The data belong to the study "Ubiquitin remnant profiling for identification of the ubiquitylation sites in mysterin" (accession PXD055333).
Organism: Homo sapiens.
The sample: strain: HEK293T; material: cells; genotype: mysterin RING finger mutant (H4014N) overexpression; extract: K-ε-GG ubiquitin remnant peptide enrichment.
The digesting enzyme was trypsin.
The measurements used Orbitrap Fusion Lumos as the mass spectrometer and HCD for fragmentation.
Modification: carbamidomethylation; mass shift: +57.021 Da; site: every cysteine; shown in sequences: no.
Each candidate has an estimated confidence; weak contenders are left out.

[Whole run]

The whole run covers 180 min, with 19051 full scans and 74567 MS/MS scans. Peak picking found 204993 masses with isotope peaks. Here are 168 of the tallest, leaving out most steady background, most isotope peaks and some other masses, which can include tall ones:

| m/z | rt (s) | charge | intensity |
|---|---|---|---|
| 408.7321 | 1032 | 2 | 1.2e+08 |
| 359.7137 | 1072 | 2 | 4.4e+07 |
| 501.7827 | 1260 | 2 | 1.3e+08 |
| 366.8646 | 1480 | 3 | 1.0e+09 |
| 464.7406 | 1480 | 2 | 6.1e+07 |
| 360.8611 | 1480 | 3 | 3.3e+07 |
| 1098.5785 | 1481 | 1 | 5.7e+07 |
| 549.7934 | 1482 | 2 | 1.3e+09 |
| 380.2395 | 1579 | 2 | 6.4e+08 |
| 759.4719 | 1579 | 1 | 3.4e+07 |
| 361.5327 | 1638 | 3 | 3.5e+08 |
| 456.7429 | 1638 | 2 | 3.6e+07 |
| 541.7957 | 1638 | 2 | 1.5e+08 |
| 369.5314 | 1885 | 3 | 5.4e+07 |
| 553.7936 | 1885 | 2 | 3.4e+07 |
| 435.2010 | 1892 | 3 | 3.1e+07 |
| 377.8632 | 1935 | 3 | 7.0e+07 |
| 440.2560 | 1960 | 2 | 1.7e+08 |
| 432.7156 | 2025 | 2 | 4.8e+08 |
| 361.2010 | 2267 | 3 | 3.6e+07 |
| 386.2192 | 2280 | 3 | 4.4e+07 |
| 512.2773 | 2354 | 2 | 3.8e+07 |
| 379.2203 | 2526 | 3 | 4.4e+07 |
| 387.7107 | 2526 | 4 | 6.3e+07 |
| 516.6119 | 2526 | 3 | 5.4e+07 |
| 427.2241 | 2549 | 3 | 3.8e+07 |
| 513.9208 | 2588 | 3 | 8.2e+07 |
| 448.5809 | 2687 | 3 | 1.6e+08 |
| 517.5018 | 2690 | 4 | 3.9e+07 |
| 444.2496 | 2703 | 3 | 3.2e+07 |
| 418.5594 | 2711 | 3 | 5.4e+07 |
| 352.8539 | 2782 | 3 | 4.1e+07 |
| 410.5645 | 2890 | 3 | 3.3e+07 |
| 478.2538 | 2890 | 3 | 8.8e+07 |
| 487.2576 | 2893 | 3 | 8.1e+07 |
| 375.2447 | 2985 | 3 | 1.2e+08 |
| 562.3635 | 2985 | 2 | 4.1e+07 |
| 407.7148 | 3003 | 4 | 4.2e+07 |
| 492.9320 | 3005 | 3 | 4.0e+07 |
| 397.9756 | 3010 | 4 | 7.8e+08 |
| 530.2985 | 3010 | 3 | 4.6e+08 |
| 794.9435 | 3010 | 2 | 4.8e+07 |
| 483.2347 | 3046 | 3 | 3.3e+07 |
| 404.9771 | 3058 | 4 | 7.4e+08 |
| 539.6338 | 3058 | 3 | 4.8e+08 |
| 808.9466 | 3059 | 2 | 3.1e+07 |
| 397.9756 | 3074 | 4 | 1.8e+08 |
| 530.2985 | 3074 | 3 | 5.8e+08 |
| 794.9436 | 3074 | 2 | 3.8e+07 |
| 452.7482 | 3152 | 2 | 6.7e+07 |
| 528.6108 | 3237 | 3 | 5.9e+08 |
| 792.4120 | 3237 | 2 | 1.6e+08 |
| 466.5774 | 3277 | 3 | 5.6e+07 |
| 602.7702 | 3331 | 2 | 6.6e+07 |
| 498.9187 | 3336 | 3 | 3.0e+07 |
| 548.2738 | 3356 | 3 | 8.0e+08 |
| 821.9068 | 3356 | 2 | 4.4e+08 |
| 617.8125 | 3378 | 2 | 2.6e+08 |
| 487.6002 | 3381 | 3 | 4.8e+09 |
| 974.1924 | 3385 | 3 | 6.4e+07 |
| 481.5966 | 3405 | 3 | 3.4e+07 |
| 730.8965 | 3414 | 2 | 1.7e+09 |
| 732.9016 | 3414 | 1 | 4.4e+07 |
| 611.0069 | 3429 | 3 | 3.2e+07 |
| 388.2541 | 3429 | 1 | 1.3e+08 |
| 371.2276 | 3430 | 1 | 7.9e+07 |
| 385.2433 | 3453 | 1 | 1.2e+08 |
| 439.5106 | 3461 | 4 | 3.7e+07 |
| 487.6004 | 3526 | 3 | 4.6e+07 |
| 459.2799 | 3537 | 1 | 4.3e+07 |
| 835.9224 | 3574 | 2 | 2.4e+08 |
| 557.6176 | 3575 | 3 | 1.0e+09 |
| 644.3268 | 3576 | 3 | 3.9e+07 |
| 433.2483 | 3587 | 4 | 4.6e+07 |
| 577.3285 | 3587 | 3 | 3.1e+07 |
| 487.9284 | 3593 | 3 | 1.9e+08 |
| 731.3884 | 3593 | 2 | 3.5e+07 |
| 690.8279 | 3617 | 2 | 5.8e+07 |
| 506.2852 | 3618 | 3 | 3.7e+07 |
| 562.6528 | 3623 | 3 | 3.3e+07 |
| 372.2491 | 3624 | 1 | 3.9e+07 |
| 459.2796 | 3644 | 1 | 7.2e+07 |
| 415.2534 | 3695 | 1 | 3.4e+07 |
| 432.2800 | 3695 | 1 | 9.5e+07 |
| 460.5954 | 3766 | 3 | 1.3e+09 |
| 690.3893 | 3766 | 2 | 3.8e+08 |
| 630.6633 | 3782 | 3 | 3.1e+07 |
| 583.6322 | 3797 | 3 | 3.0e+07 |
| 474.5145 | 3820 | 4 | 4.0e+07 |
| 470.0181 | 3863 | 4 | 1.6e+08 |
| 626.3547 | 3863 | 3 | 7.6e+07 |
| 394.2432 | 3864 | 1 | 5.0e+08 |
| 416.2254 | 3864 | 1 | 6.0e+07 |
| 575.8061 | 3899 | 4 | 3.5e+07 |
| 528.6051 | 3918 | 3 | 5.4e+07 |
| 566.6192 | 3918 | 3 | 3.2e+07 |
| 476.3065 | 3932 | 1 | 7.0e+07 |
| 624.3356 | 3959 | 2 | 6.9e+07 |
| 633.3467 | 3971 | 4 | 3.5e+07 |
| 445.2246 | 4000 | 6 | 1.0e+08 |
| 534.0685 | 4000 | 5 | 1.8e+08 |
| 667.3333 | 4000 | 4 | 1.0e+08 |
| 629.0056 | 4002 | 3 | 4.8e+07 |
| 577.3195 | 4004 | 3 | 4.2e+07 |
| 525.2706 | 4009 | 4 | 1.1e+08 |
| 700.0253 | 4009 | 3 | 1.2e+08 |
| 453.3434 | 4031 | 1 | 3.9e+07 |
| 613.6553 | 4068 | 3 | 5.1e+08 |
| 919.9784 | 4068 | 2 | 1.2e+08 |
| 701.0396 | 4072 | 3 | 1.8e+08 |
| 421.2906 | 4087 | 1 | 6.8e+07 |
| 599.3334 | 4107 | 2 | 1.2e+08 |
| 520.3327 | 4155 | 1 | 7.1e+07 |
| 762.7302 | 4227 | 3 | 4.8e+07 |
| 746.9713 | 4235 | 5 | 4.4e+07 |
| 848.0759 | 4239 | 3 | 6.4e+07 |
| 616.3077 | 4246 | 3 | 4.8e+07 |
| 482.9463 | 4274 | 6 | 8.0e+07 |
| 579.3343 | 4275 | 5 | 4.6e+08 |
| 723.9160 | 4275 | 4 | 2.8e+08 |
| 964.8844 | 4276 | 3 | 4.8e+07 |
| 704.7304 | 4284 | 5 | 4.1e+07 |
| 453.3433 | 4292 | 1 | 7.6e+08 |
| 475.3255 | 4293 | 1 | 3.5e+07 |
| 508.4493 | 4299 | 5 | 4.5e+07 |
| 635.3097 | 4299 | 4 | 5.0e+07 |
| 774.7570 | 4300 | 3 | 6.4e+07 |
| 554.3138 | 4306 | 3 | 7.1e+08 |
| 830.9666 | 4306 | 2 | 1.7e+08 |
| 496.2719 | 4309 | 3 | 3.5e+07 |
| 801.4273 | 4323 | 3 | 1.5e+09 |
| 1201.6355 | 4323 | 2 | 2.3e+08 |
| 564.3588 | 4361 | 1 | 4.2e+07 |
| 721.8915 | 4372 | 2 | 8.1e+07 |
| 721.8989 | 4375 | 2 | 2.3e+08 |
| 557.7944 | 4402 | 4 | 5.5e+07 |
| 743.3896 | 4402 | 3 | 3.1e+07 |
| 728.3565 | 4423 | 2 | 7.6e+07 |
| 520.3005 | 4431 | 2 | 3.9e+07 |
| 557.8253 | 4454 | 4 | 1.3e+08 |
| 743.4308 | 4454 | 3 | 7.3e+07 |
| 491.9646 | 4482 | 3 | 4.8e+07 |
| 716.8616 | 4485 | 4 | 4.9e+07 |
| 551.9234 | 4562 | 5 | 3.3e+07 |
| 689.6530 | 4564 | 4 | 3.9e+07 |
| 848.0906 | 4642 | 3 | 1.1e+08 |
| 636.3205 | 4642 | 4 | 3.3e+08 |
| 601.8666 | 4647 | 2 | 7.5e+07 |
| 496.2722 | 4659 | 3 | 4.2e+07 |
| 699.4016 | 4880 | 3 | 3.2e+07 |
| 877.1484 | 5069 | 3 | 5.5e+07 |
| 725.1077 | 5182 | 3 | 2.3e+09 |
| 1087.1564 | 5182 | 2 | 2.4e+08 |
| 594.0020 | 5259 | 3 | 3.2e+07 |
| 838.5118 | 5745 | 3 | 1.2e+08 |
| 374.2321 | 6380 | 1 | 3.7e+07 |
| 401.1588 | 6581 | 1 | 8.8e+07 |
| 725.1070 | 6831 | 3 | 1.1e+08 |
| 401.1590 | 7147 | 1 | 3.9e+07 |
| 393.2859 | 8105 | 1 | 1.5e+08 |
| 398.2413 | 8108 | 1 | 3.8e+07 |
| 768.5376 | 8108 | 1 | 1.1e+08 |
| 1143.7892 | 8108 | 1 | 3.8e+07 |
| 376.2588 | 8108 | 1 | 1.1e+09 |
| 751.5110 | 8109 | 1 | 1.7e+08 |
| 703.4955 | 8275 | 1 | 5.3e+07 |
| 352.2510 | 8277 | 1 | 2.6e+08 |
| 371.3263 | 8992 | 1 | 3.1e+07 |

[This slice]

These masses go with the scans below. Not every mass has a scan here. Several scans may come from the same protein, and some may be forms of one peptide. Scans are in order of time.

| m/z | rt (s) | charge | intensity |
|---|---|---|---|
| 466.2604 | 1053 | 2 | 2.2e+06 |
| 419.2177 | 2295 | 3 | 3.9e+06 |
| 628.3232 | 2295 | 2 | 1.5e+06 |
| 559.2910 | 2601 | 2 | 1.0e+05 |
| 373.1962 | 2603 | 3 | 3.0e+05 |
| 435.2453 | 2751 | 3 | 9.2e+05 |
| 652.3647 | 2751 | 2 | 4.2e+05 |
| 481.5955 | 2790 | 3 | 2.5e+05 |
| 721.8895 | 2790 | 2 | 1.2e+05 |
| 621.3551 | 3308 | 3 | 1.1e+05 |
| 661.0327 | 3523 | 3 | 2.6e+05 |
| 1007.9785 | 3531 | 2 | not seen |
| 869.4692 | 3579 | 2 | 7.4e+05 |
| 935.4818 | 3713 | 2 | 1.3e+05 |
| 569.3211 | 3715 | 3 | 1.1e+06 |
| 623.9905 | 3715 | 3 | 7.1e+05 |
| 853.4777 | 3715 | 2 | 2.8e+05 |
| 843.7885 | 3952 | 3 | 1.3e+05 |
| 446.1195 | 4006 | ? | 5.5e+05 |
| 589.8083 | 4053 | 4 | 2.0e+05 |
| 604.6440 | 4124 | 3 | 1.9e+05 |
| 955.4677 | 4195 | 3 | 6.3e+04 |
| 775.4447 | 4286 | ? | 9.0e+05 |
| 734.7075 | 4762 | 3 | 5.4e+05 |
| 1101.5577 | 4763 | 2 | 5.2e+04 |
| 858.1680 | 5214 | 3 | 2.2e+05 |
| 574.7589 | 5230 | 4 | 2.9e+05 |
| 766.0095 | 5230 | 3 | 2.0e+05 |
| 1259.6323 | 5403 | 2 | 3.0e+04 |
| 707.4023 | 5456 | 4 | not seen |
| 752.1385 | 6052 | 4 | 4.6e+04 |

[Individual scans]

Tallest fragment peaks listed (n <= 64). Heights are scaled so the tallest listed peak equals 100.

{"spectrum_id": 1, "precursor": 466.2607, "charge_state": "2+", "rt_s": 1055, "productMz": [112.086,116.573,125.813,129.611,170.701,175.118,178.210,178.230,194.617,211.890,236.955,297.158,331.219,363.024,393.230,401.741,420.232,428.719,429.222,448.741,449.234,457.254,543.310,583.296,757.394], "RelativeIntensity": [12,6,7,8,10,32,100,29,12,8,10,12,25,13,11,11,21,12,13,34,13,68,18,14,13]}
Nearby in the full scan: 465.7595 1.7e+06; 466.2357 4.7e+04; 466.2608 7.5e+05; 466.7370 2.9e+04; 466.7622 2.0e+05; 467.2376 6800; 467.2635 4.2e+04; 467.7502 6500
Match: unknown

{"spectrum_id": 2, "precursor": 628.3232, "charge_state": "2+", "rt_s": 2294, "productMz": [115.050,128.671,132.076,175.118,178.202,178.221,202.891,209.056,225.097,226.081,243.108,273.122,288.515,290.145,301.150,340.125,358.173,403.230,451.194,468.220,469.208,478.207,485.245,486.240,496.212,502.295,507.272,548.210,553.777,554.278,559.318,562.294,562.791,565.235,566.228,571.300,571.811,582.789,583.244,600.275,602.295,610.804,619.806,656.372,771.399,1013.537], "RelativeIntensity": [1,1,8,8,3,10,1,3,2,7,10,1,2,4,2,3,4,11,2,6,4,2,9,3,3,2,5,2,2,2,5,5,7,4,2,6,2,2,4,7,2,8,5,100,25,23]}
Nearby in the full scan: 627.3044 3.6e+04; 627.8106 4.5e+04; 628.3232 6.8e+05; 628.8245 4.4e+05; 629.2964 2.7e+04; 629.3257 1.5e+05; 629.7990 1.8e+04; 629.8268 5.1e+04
Match: NQK(+114.04)DPGVLDR (confidence 99%)
Explained peaks: y6 at 656.37 | y7 at 771.40 | y8 at 1013.54 | y3 at 403.23 | b2 at 243.11 | b3 at 485.25 | y1 at 175.12 | y9-NH3++ at 562.79 | b4 at 600.28 | b2-NH3 at 226.08 | y9++ at 571.30 | b3-NH3 at 468.22 | y8++ at 507.27 | y5 at 559.32 | y9-H2O++ at 562.29 | precursor-NH3++ at 619.81 | b4-NH3 at 583.24 | int K(+114.04)D at 358.17 | y2 at 290.15 | y4 at 502.30 | b2-H2O at 225.10 | y2-NH3 at 273.12

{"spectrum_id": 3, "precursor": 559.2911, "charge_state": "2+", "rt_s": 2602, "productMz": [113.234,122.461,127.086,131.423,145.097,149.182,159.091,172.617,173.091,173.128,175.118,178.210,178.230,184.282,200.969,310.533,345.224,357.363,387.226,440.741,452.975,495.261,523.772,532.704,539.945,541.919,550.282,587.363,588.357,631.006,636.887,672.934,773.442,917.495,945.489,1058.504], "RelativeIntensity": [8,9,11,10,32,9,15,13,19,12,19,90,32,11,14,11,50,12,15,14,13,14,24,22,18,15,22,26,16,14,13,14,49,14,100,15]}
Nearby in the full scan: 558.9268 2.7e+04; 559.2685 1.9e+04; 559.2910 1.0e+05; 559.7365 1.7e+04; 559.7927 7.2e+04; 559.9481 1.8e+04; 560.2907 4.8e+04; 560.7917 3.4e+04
Match: ATGDWK(+114.04)GLR (confidence 99%)
Explained peaks: y7 at 945.49 | y3 at 345.22 | y5 at 773.44 | a2 at 145.10 | y4 at 587.36 | y8++ at 523.77 | precursor-H2O++ at 550.28 | y1 at 175.12 | b2 at 173.09 | y5++ at 387.23 | imm W at 159.09

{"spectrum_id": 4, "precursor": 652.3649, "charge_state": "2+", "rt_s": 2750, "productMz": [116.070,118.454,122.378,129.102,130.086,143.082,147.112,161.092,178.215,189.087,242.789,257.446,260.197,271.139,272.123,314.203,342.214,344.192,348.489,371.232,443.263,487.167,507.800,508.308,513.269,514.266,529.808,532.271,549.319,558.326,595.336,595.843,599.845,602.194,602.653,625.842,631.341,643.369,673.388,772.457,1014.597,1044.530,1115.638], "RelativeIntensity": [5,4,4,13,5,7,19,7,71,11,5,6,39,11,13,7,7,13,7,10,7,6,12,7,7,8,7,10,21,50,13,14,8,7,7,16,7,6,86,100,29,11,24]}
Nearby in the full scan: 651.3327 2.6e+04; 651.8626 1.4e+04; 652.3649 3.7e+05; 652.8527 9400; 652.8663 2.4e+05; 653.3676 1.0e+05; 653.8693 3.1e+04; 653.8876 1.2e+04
Match: STTK(+114.04)VGNIEIK (confidence 99%)
Explained peaks: y7 at 772.46 | y6 at 673.39 | y9++ at 558.33 | y2 at 260.20 | y8 at 1014.60 | y9 at 1115.64 | y9-H2O++ at 549.32 | y1 at 147.11 | y1-H2O at 129.10 | int TK(+114.04) at 344.19 | b3-H2O at 272.12 | y8++ at 507.80 | b2 at 189.09 | b9 at 1044.53 | int VGN at 271.14 | b4 at 532.27 | y3-H2O at 371.23 | b4-H2O at 514.27 | y10-H2O++ at 599.85 | a2 at 161.09 | int K(+114.04)V at 342.21 | b5 at 631.34 | int TK(+114.04)V at 443.26 | y1-NH3 at 130.09

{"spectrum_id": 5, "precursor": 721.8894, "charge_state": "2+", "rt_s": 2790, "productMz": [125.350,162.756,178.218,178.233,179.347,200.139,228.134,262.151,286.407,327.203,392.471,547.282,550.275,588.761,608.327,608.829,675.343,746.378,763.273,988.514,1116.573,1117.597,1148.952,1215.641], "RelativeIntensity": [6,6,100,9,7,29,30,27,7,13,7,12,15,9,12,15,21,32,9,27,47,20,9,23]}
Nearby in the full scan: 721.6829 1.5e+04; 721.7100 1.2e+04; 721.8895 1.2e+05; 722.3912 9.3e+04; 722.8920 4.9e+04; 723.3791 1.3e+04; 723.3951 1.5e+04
Match: NLVQK(+114.04)AQLGDSR (confidence 99%)
Explained peaks: y9 at 1116.57 | y7 at 746.38 | b2 at 228.13 | a2 at 200.14 | y2 at 262.15 | y8 at 988.51 | y10 at 1215.64 | y6 at 675.34 | y10++ M+1 at 608.83 | y9-NH3++ at 550.28 | b3 at 327.20 | y10++ at 608.33 | y5 at 547.28

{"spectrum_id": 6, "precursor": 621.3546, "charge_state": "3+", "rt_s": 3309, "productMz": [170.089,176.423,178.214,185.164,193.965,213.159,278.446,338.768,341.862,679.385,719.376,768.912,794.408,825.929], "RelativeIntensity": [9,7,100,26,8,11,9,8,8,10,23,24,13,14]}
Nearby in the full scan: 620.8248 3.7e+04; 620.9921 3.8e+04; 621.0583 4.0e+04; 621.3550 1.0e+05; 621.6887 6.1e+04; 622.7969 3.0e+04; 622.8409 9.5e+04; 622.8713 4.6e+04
Match: LVLVGDGGTGKTTFVK(+114.04)R (confidence 30%); or LVLVGDGGTGK(+114.04)TTFVKR (confidence 30%)
Explained peaks (best match): a2 at 185.16 | y14++ at 768.91 | y13++ at 719.38 | b2 at 213.16

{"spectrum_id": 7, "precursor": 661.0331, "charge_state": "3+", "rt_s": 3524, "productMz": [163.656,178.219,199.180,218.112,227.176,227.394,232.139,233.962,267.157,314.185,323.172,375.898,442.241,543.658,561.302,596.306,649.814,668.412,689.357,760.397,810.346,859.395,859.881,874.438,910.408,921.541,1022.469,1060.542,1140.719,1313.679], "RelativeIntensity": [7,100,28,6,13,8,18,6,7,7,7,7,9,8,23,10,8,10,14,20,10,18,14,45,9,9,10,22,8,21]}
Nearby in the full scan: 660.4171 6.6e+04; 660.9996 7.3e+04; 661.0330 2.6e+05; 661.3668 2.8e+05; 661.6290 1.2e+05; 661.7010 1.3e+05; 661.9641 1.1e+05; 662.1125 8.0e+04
Match: LLAK(+114.04)QPGVSVNAQTLDGR (confidence 90%)
Explained peaks: y8 at 874.44 | a2 at 199.18 | y5 at 561.30 | y10 at 1060.54 | y13 at 1313.68 | y7 at 760.40 | y2 at 232.14 | y6 at 689.36 | b2 at 227.18 | b5 at 668.41 | b8 at 921.54 | y4-H2O at 442.24 | int AK(+114.04) at 314.19

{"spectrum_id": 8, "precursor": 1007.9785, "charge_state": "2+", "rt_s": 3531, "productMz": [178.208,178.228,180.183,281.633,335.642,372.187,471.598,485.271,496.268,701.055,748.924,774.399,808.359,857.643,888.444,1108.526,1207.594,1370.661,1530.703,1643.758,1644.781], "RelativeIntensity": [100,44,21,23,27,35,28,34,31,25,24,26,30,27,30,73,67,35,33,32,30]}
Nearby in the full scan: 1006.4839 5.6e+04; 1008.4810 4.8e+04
Match: EK(+114.04)LCYVGYNIEQEQK (confidence 99%)
Explained peaks: y9 at 1108.53 | y10 at 1207.59 | y11 at 1370.66 | b2 at 372.19 | b3 at 485.27 | y13 at 1643.76 | y7 at 888.44 | b5 at 808.36 | y6 at 774.40

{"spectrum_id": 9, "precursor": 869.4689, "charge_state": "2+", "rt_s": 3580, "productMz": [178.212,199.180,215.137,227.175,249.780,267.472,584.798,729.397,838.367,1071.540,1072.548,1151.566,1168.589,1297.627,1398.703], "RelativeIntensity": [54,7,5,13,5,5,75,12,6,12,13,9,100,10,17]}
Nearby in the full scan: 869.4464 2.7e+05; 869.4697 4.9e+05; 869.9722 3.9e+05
Match: ILLTEPPMNPTK(+114.04)NR (confidence 90%)
Explained peaks: y9 at 1168.59 | y9++ at 584.80 | y11 at 1398.70 | b2 at 227.18 | y8 M+1 at 1072.55 | y8 at 1071.54 | y5 at 729.40 | y10 at 1297.63 | y9-NH3 at 1151.57 | a2 at 199.18 | int LT at 215.14

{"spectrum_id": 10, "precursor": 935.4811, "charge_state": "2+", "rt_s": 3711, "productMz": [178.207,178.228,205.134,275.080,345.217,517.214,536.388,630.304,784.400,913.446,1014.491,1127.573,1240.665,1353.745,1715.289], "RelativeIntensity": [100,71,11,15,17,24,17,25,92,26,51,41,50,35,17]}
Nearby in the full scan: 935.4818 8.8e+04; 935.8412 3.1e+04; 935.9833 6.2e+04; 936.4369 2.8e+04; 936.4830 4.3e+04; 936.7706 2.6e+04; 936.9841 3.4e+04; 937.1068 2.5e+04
Match: NCK(+114.04)ILLTEPPMNPTK (confidence 99%)
Explained peaks: y7 at 784.40 | y9 at 1014.49 | y11 at 1240.67 | y10 at 1127.57 | y12 at 1353.75 | y8 at 913.45 | b4 at 630.30 | b3 at 517.21 | y3 at 345.22 | b2 at 275.08

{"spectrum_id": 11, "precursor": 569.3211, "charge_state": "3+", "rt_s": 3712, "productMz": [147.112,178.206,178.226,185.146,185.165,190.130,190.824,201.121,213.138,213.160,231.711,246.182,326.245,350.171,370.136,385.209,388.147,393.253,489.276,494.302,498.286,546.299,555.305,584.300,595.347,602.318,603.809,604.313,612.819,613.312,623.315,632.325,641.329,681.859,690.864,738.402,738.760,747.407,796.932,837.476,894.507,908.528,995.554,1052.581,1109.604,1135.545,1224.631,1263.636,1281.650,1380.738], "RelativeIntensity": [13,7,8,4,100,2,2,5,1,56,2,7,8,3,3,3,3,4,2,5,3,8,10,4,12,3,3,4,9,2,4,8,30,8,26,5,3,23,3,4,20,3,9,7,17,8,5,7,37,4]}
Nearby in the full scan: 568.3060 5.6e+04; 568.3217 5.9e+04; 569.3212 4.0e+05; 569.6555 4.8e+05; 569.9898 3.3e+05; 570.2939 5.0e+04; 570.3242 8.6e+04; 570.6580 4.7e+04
Match: LVLVGDGGTGK(+114.04)TTFVK (confidence 99%)
Explained peaks: a2 at 185.17 | b2 at 213.16 | y12 at 1281.65 | y12++ at 641.33 | y13++ at 690.86 | y14++ at 747.41 | y7 at 894.51 | y10 at 1109.60 | y1 at 147.11 | y5 at 595.35 | y10++ at 555.31 | y11++ at 612.82 | y8 at 995.55 | y10-H2O++ at 546.30 | y12-H2O++ at 632.33 | y13-H2O++ at 681.86 | b3 at 326.25 | y9 at 1052.58 | y12-H2O at 1263.64 | y2 at 246.18 | y14-H2O++ at 738.40 | y4 at 494.30 | y11 at 1224.63 | y3 at 393.25 | y6 at 837.48 | y13 at 1380.74 | y11-NH3++ at 604.31 | y8++ at 498.29 | y11-H2O++ at 603.81 | int LVGD at 385.21 | int TTF at 350.17 | y15++ at 796.93 | y8-H2O++ at 489.28

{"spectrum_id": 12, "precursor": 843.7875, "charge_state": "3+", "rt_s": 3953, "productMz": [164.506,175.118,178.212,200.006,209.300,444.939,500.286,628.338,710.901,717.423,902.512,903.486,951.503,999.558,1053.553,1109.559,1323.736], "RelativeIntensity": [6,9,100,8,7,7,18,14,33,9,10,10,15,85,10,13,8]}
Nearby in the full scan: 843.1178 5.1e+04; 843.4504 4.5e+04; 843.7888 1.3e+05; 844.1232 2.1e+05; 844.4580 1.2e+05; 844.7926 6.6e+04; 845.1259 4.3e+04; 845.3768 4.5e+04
Match: SK(+114.04)AGGLPGAAQGPPNLPGQTTIQVR (confidence 90%)
Explained peaks: y9 at 999.56 | y13++ at 710.90 | y9++ at 500.29 | y19++ at 951.50 | b6 at 628.34 | b12 at 1109.56 | y8 at 902.51 | y1 at 175.12 | y6 at 717.42 | y12 at 1323.74

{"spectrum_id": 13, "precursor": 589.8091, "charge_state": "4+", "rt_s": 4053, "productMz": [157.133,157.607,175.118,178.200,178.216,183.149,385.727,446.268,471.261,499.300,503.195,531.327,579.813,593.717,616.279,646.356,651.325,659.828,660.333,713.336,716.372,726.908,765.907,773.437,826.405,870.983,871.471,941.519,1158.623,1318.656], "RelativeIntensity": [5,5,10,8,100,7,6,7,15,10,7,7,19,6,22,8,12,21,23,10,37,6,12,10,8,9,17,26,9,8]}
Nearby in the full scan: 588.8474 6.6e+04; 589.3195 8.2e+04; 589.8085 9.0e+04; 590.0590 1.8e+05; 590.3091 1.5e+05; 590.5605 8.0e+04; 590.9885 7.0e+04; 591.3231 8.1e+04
Match: VCENIPIVLCGNK(+114.04)VDIKDR (confidence 98%)
Explained peaks: y11++ at 716.37 | y10++ M+1 at 660.33 | b5 at 616.28 | y10++ at 659.83 | y9++ at 579.81 | y10-NH3++ at 651.33 | y12++ at 765.91 | y1 at 175.12 | b6 at 713.34 | y14++ at 870.98 | y9 at 1158.62 | b7 at 826.41 | y10 at 1318.66 | y5 at 646.36 | y4 at 531.33 | b4 at 503.20

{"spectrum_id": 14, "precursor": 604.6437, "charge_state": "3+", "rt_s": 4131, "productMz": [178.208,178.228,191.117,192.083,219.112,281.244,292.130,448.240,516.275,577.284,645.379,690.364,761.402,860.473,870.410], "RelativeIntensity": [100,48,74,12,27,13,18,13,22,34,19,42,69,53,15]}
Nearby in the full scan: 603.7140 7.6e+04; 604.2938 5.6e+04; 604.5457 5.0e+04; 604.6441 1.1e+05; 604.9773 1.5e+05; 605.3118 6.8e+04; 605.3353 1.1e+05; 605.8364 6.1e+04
Match: AFVDNYK(+114.04)VALETAEK (confidence 90%)
Explained peaks: a2 at 191.12 | y7 at 761.40 | y8 at 860.47 | y6 at 690.36 | y5 at 577.28 | b2 at 219.11 | y4 at 448.24

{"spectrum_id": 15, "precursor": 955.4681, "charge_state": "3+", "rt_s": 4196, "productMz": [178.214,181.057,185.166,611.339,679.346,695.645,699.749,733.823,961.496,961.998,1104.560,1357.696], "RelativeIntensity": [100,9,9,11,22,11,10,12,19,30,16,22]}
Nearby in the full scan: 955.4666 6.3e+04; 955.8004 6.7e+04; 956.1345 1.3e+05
Match: SQGGGDGVSPTPPEGLAPGVEAGK(+114.04)GLEMR (confidence 60%)
Explained peaks: y18++ M+1 at 962.00 | y12++ at 679.35 | y12 at 1357.70 | y18++ at 961.50 | y9 at 1104.56

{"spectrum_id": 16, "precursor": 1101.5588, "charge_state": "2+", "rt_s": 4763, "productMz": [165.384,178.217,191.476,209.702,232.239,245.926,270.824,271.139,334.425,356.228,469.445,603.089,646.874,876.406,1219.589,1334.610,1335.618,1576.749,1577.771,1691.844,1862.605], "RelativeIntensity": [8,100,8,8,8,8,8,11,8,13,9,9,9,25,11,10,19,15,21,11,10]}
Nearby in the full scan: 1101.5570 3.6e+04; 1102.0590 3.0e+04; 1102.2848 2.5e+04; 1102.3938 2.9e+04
Match: VGNIEIK(+114.04)DLMVGDEASELR (confidence 90%)
Explained peaks: y8 at 876.41 | y13 at 1576.75 | y11 at 1219.59 | b3 at 271.14 | y12 at 1334.61

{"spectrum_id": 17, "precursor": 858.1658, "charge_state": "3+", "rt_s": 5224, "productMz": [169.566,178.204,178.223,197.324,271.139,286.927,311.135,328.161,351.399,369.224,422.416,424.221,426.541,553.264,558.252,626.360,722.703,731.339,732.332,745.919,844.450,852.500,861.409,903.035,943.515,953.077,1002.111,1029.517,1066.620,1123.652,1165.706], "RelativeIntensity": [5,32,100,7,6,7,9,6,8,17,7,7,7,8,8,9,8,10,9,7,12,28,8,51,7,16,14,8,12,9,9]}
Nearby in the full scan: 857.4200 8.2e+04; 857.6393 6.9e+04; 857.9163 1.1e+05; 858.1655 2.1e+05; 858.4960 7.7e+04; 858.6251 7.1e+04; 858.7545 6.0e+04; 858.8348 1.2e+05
Match: QAQIEVVPSASALIIK(+114.04)ALKEPPR (confidence 80%); or QAQIEVVPSASALIIKALK(+114.04)EPPR (confidence 5%)
Explained peaks (best match): y16++ at 903.04 | y3 at 369.22 | y18++ at 1002.11 | y19++ at 1066.62 | b3-NH3 at 311.14 | y5 at 626.36 | y9 at 1165.71 | b5-NH3 at 553.26 | b4-NH3 at 424.22 | b3 at 328.16

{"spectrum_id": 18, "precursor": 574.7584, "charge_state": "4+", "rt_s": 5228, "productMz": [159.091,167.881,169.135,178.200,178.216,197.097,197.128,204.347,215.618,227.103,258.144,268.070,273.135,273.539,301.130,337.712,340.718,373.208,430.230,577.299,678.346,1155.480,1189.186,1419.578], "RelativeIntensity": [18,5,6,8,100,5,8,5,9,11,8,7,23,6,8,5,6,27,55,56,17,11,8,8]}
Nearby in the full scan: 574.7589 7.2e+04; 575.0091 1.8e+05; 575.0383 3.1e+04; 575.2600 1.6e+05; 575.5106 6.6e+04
Match: NWDDMK(+114.04)HLWDYTFGPEK (confidence 90%)
Explained peaks: y5 at 577.30 | y4 at 430.23 | y3 at 373.21 | a2 at 273.14 | imm W at 159.09 | y6 at 678.35 | int PE at 227.10 | y4++ at 215.62 | y2-H2O at 258.14 | b2 at 301.13

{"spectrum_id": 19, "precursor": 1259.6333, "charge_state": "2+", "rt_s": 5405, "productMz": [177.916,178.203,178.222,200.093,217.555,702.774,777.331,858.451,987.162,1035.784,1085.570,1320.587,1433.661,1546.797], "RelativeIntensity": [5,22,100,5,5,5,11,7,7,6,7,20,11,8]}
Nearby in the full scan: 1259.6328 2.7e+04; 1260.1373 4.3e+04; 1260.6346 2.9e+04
Match: ELSGTIK(+114.04)EILGTAQSVGCNVDGR (confidence 60%)
Explained peaks: y13 at 1320.59 | y7 at 777.33 | y14 at 1433.66 | b9 at 1085.57

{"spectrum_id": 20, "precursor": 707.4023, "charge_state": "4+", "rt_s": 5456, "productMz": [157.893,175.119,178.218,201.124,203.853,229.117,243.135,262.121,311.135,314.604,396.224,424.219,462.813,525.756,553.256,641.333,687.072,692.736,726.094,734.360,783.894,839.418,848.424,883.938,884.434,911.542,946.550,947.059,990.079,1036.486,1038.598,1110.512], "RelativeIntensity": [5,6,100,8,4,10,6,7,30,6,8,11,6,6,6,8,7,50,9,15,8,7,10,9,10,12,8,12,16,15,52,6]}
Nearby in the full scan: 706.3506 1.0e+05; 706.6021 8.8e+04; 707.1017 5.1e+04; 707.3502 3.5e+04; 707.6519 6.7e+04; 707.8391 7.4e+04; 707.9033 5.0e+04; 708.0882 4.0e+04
Match: (-17.03)-QAQIEVVPSASALIIKALK(+114.04)EPPRDR (confidence 50%); or (-17.03)-QAQIEVVPSASALIIK(+114.04)ALKEPPRDR (confidence 40%)
Explained peaks (best match): y18++ at 1038.60 | y18+++ at 692.74 | b3 at 311.14 | y17++ at 990.08 | y16++ M+1 at 947.06 | b4 at 424.22 | int EV at 229.12 | y16++ at 946.55 | int EV-CO at 201.12 | a4 at 396.22 | b5 at 553.26 | y1 at 175.12 | int IE at 243.14

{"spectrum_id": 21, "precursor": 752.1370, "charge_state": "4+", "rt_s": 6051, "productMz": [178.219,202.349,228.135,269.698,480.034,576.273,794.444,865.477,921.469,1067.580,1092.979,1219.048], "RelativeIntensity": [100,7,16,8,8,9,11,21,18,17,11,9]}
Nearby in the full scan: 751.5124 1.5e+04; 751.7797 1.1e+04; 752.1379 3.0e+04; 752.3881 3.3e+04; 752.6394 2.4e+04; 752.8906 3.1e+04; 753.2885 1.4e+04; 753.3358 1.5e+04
Match: VQQWDSQVTMGHLFQK(+114.04)LASQLGVYK (confidence 60%)
Explained peaks: y8 at 865.48 | y18++ at 1067.58 | b2 at 228.14 | y7 at 794.44

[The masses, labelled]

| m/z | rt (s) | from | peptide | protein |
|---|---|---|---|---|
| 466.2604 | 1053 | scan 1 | unknown | - |
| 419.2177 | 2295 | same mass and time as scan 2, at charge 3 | NQK(+114.04)DPGVLDR | S100A11 |
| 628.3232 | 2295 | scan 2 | NQK(+114.04)DPGVLDR | S100A11 |
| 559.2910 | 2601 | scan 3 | ATGDWK(+114.04)GLR | RPL12 |
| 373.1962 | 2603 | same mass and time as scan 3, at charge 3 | ATGDWK(+114.04)GLR | RPL12 |
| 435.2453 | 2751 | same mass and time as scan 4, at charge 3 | STTK(+114.04)VGNIEIK | ACTR2 |
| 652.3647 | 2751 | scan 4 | STTK(+114.04)VGNIEIK | ACTR2 |
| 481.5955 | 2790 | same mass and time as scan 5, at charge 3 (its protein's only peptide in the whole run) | NLVQK(+114.04)AQLGDSR | RUSC1 (rests on one peptide) |
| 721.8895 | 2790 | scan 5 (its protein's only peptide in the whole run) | NLVQK(+114.04)AQLGDSR | RUSC1 (rests on one peptide) |
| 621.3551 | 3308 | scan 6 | LVLVGDGGTGKTTFVK(+114.04)R (only a guess) | RAN, if the peptide is right |
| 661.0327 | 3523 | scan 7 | LLAK(+114.04)QPGVSVNAQTLDGR | RIPK4 |
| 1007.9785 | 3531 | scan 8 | EK(+114.04)LCYVGYNIEQEQK | ACTR2 |
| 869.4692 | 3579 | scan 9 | ILLTEPPMNPTK(+114.04)NR | ACTR2 |
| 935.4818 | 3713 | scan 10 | NCK(+114.04)ILLTEPPMNPTK | ACTR2 |
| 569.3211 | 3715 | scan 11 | LVLVGDGGTGK(+114.04)TTFVK | RAN |
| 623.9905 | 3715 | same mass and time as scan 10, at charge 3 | NCK(+114.04)ILLTEPPMNPTK | ACTR2 |
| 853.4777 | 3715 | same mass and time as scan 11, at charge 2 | LVLVGDGGTGK(+114.04)TTFVK | RAN |
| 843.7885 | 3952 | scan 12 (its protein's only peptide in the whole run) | SK(+114.04)AGGLPGAAQGPPNLPGQTTIQVR | MEX3D (rests on one peptide) |
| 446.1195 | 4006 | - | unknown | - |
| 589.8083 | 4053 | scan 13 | VCENIPIVLCGNK(+114.04)VDIKDR | RAN |
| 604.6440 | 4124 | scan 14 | AFVDNYK(+114.04)VALETAEK | ABR |
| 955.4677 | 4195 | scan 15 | SQGGGDGVSPTPPEGLAPGVEAGK(+114.04)GLEMR (uncertain) | ABR, if the peptide is right |
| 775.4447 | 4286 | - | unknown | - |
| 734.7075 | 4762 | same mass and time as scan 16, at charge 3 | VGNIEIK(+114.04)DLMVGDEASELR | ACTR2 |
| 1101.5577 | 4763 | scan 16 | VGNIEIK(+114.04)DLMVGDEASELR | ACTR2 |
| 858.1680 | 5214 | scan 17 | QAQIEVVPSASALIIK(+114.04)ALKEPPR (site uncertain) | RPL12 |
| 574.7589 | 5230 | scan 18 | NWDDMK(+114.04)HLWDYTFGPEK | ACTR2 |
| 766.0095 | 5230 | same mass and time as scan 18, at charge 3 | NWDDMK(+114.04)HLWDYTFGPEK | ACTR2 |
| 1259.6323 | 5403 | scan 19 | ELSGTIK(+114.04)EILGTAQSVGCNVDGR (uncertain) | RPL12, if the peptide is right |
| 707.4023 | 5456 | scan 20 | (-17.03)-QAQIEVVPSASALIIKALK(+114.04)EPPRDR (site uncertain) | RPL12 |
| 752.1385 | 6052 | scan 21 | VQQWDSQVTMGHLFQK(+114.04)LASQLGVYK (uncertain) | ABR, if the peptide is right |

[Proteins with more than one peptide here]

- Scans 3, 17 and 20: 3 peptides of Large ribosomal subunit protein uL11 (RPL12, P30050). These scans cover residues 49-57 and 68-92 of its 165 residues. Scan 19 may belong here too.
- Scans 4, 8, 9, 10, 16 and 18: 6 peptides of Actin-related protein 2 (ACTR2, P61160). These scans cover residues 43-65, 81-97, 104-120 and 218-232 of its 394 residues.
- Scans 11 and 13: 2 peptides of GTP-binding nuclear protein Ran (RAN, P62826). These scans cover residues 13-28 and 111-129 of its 216 residues. Scan 6 may belong here too.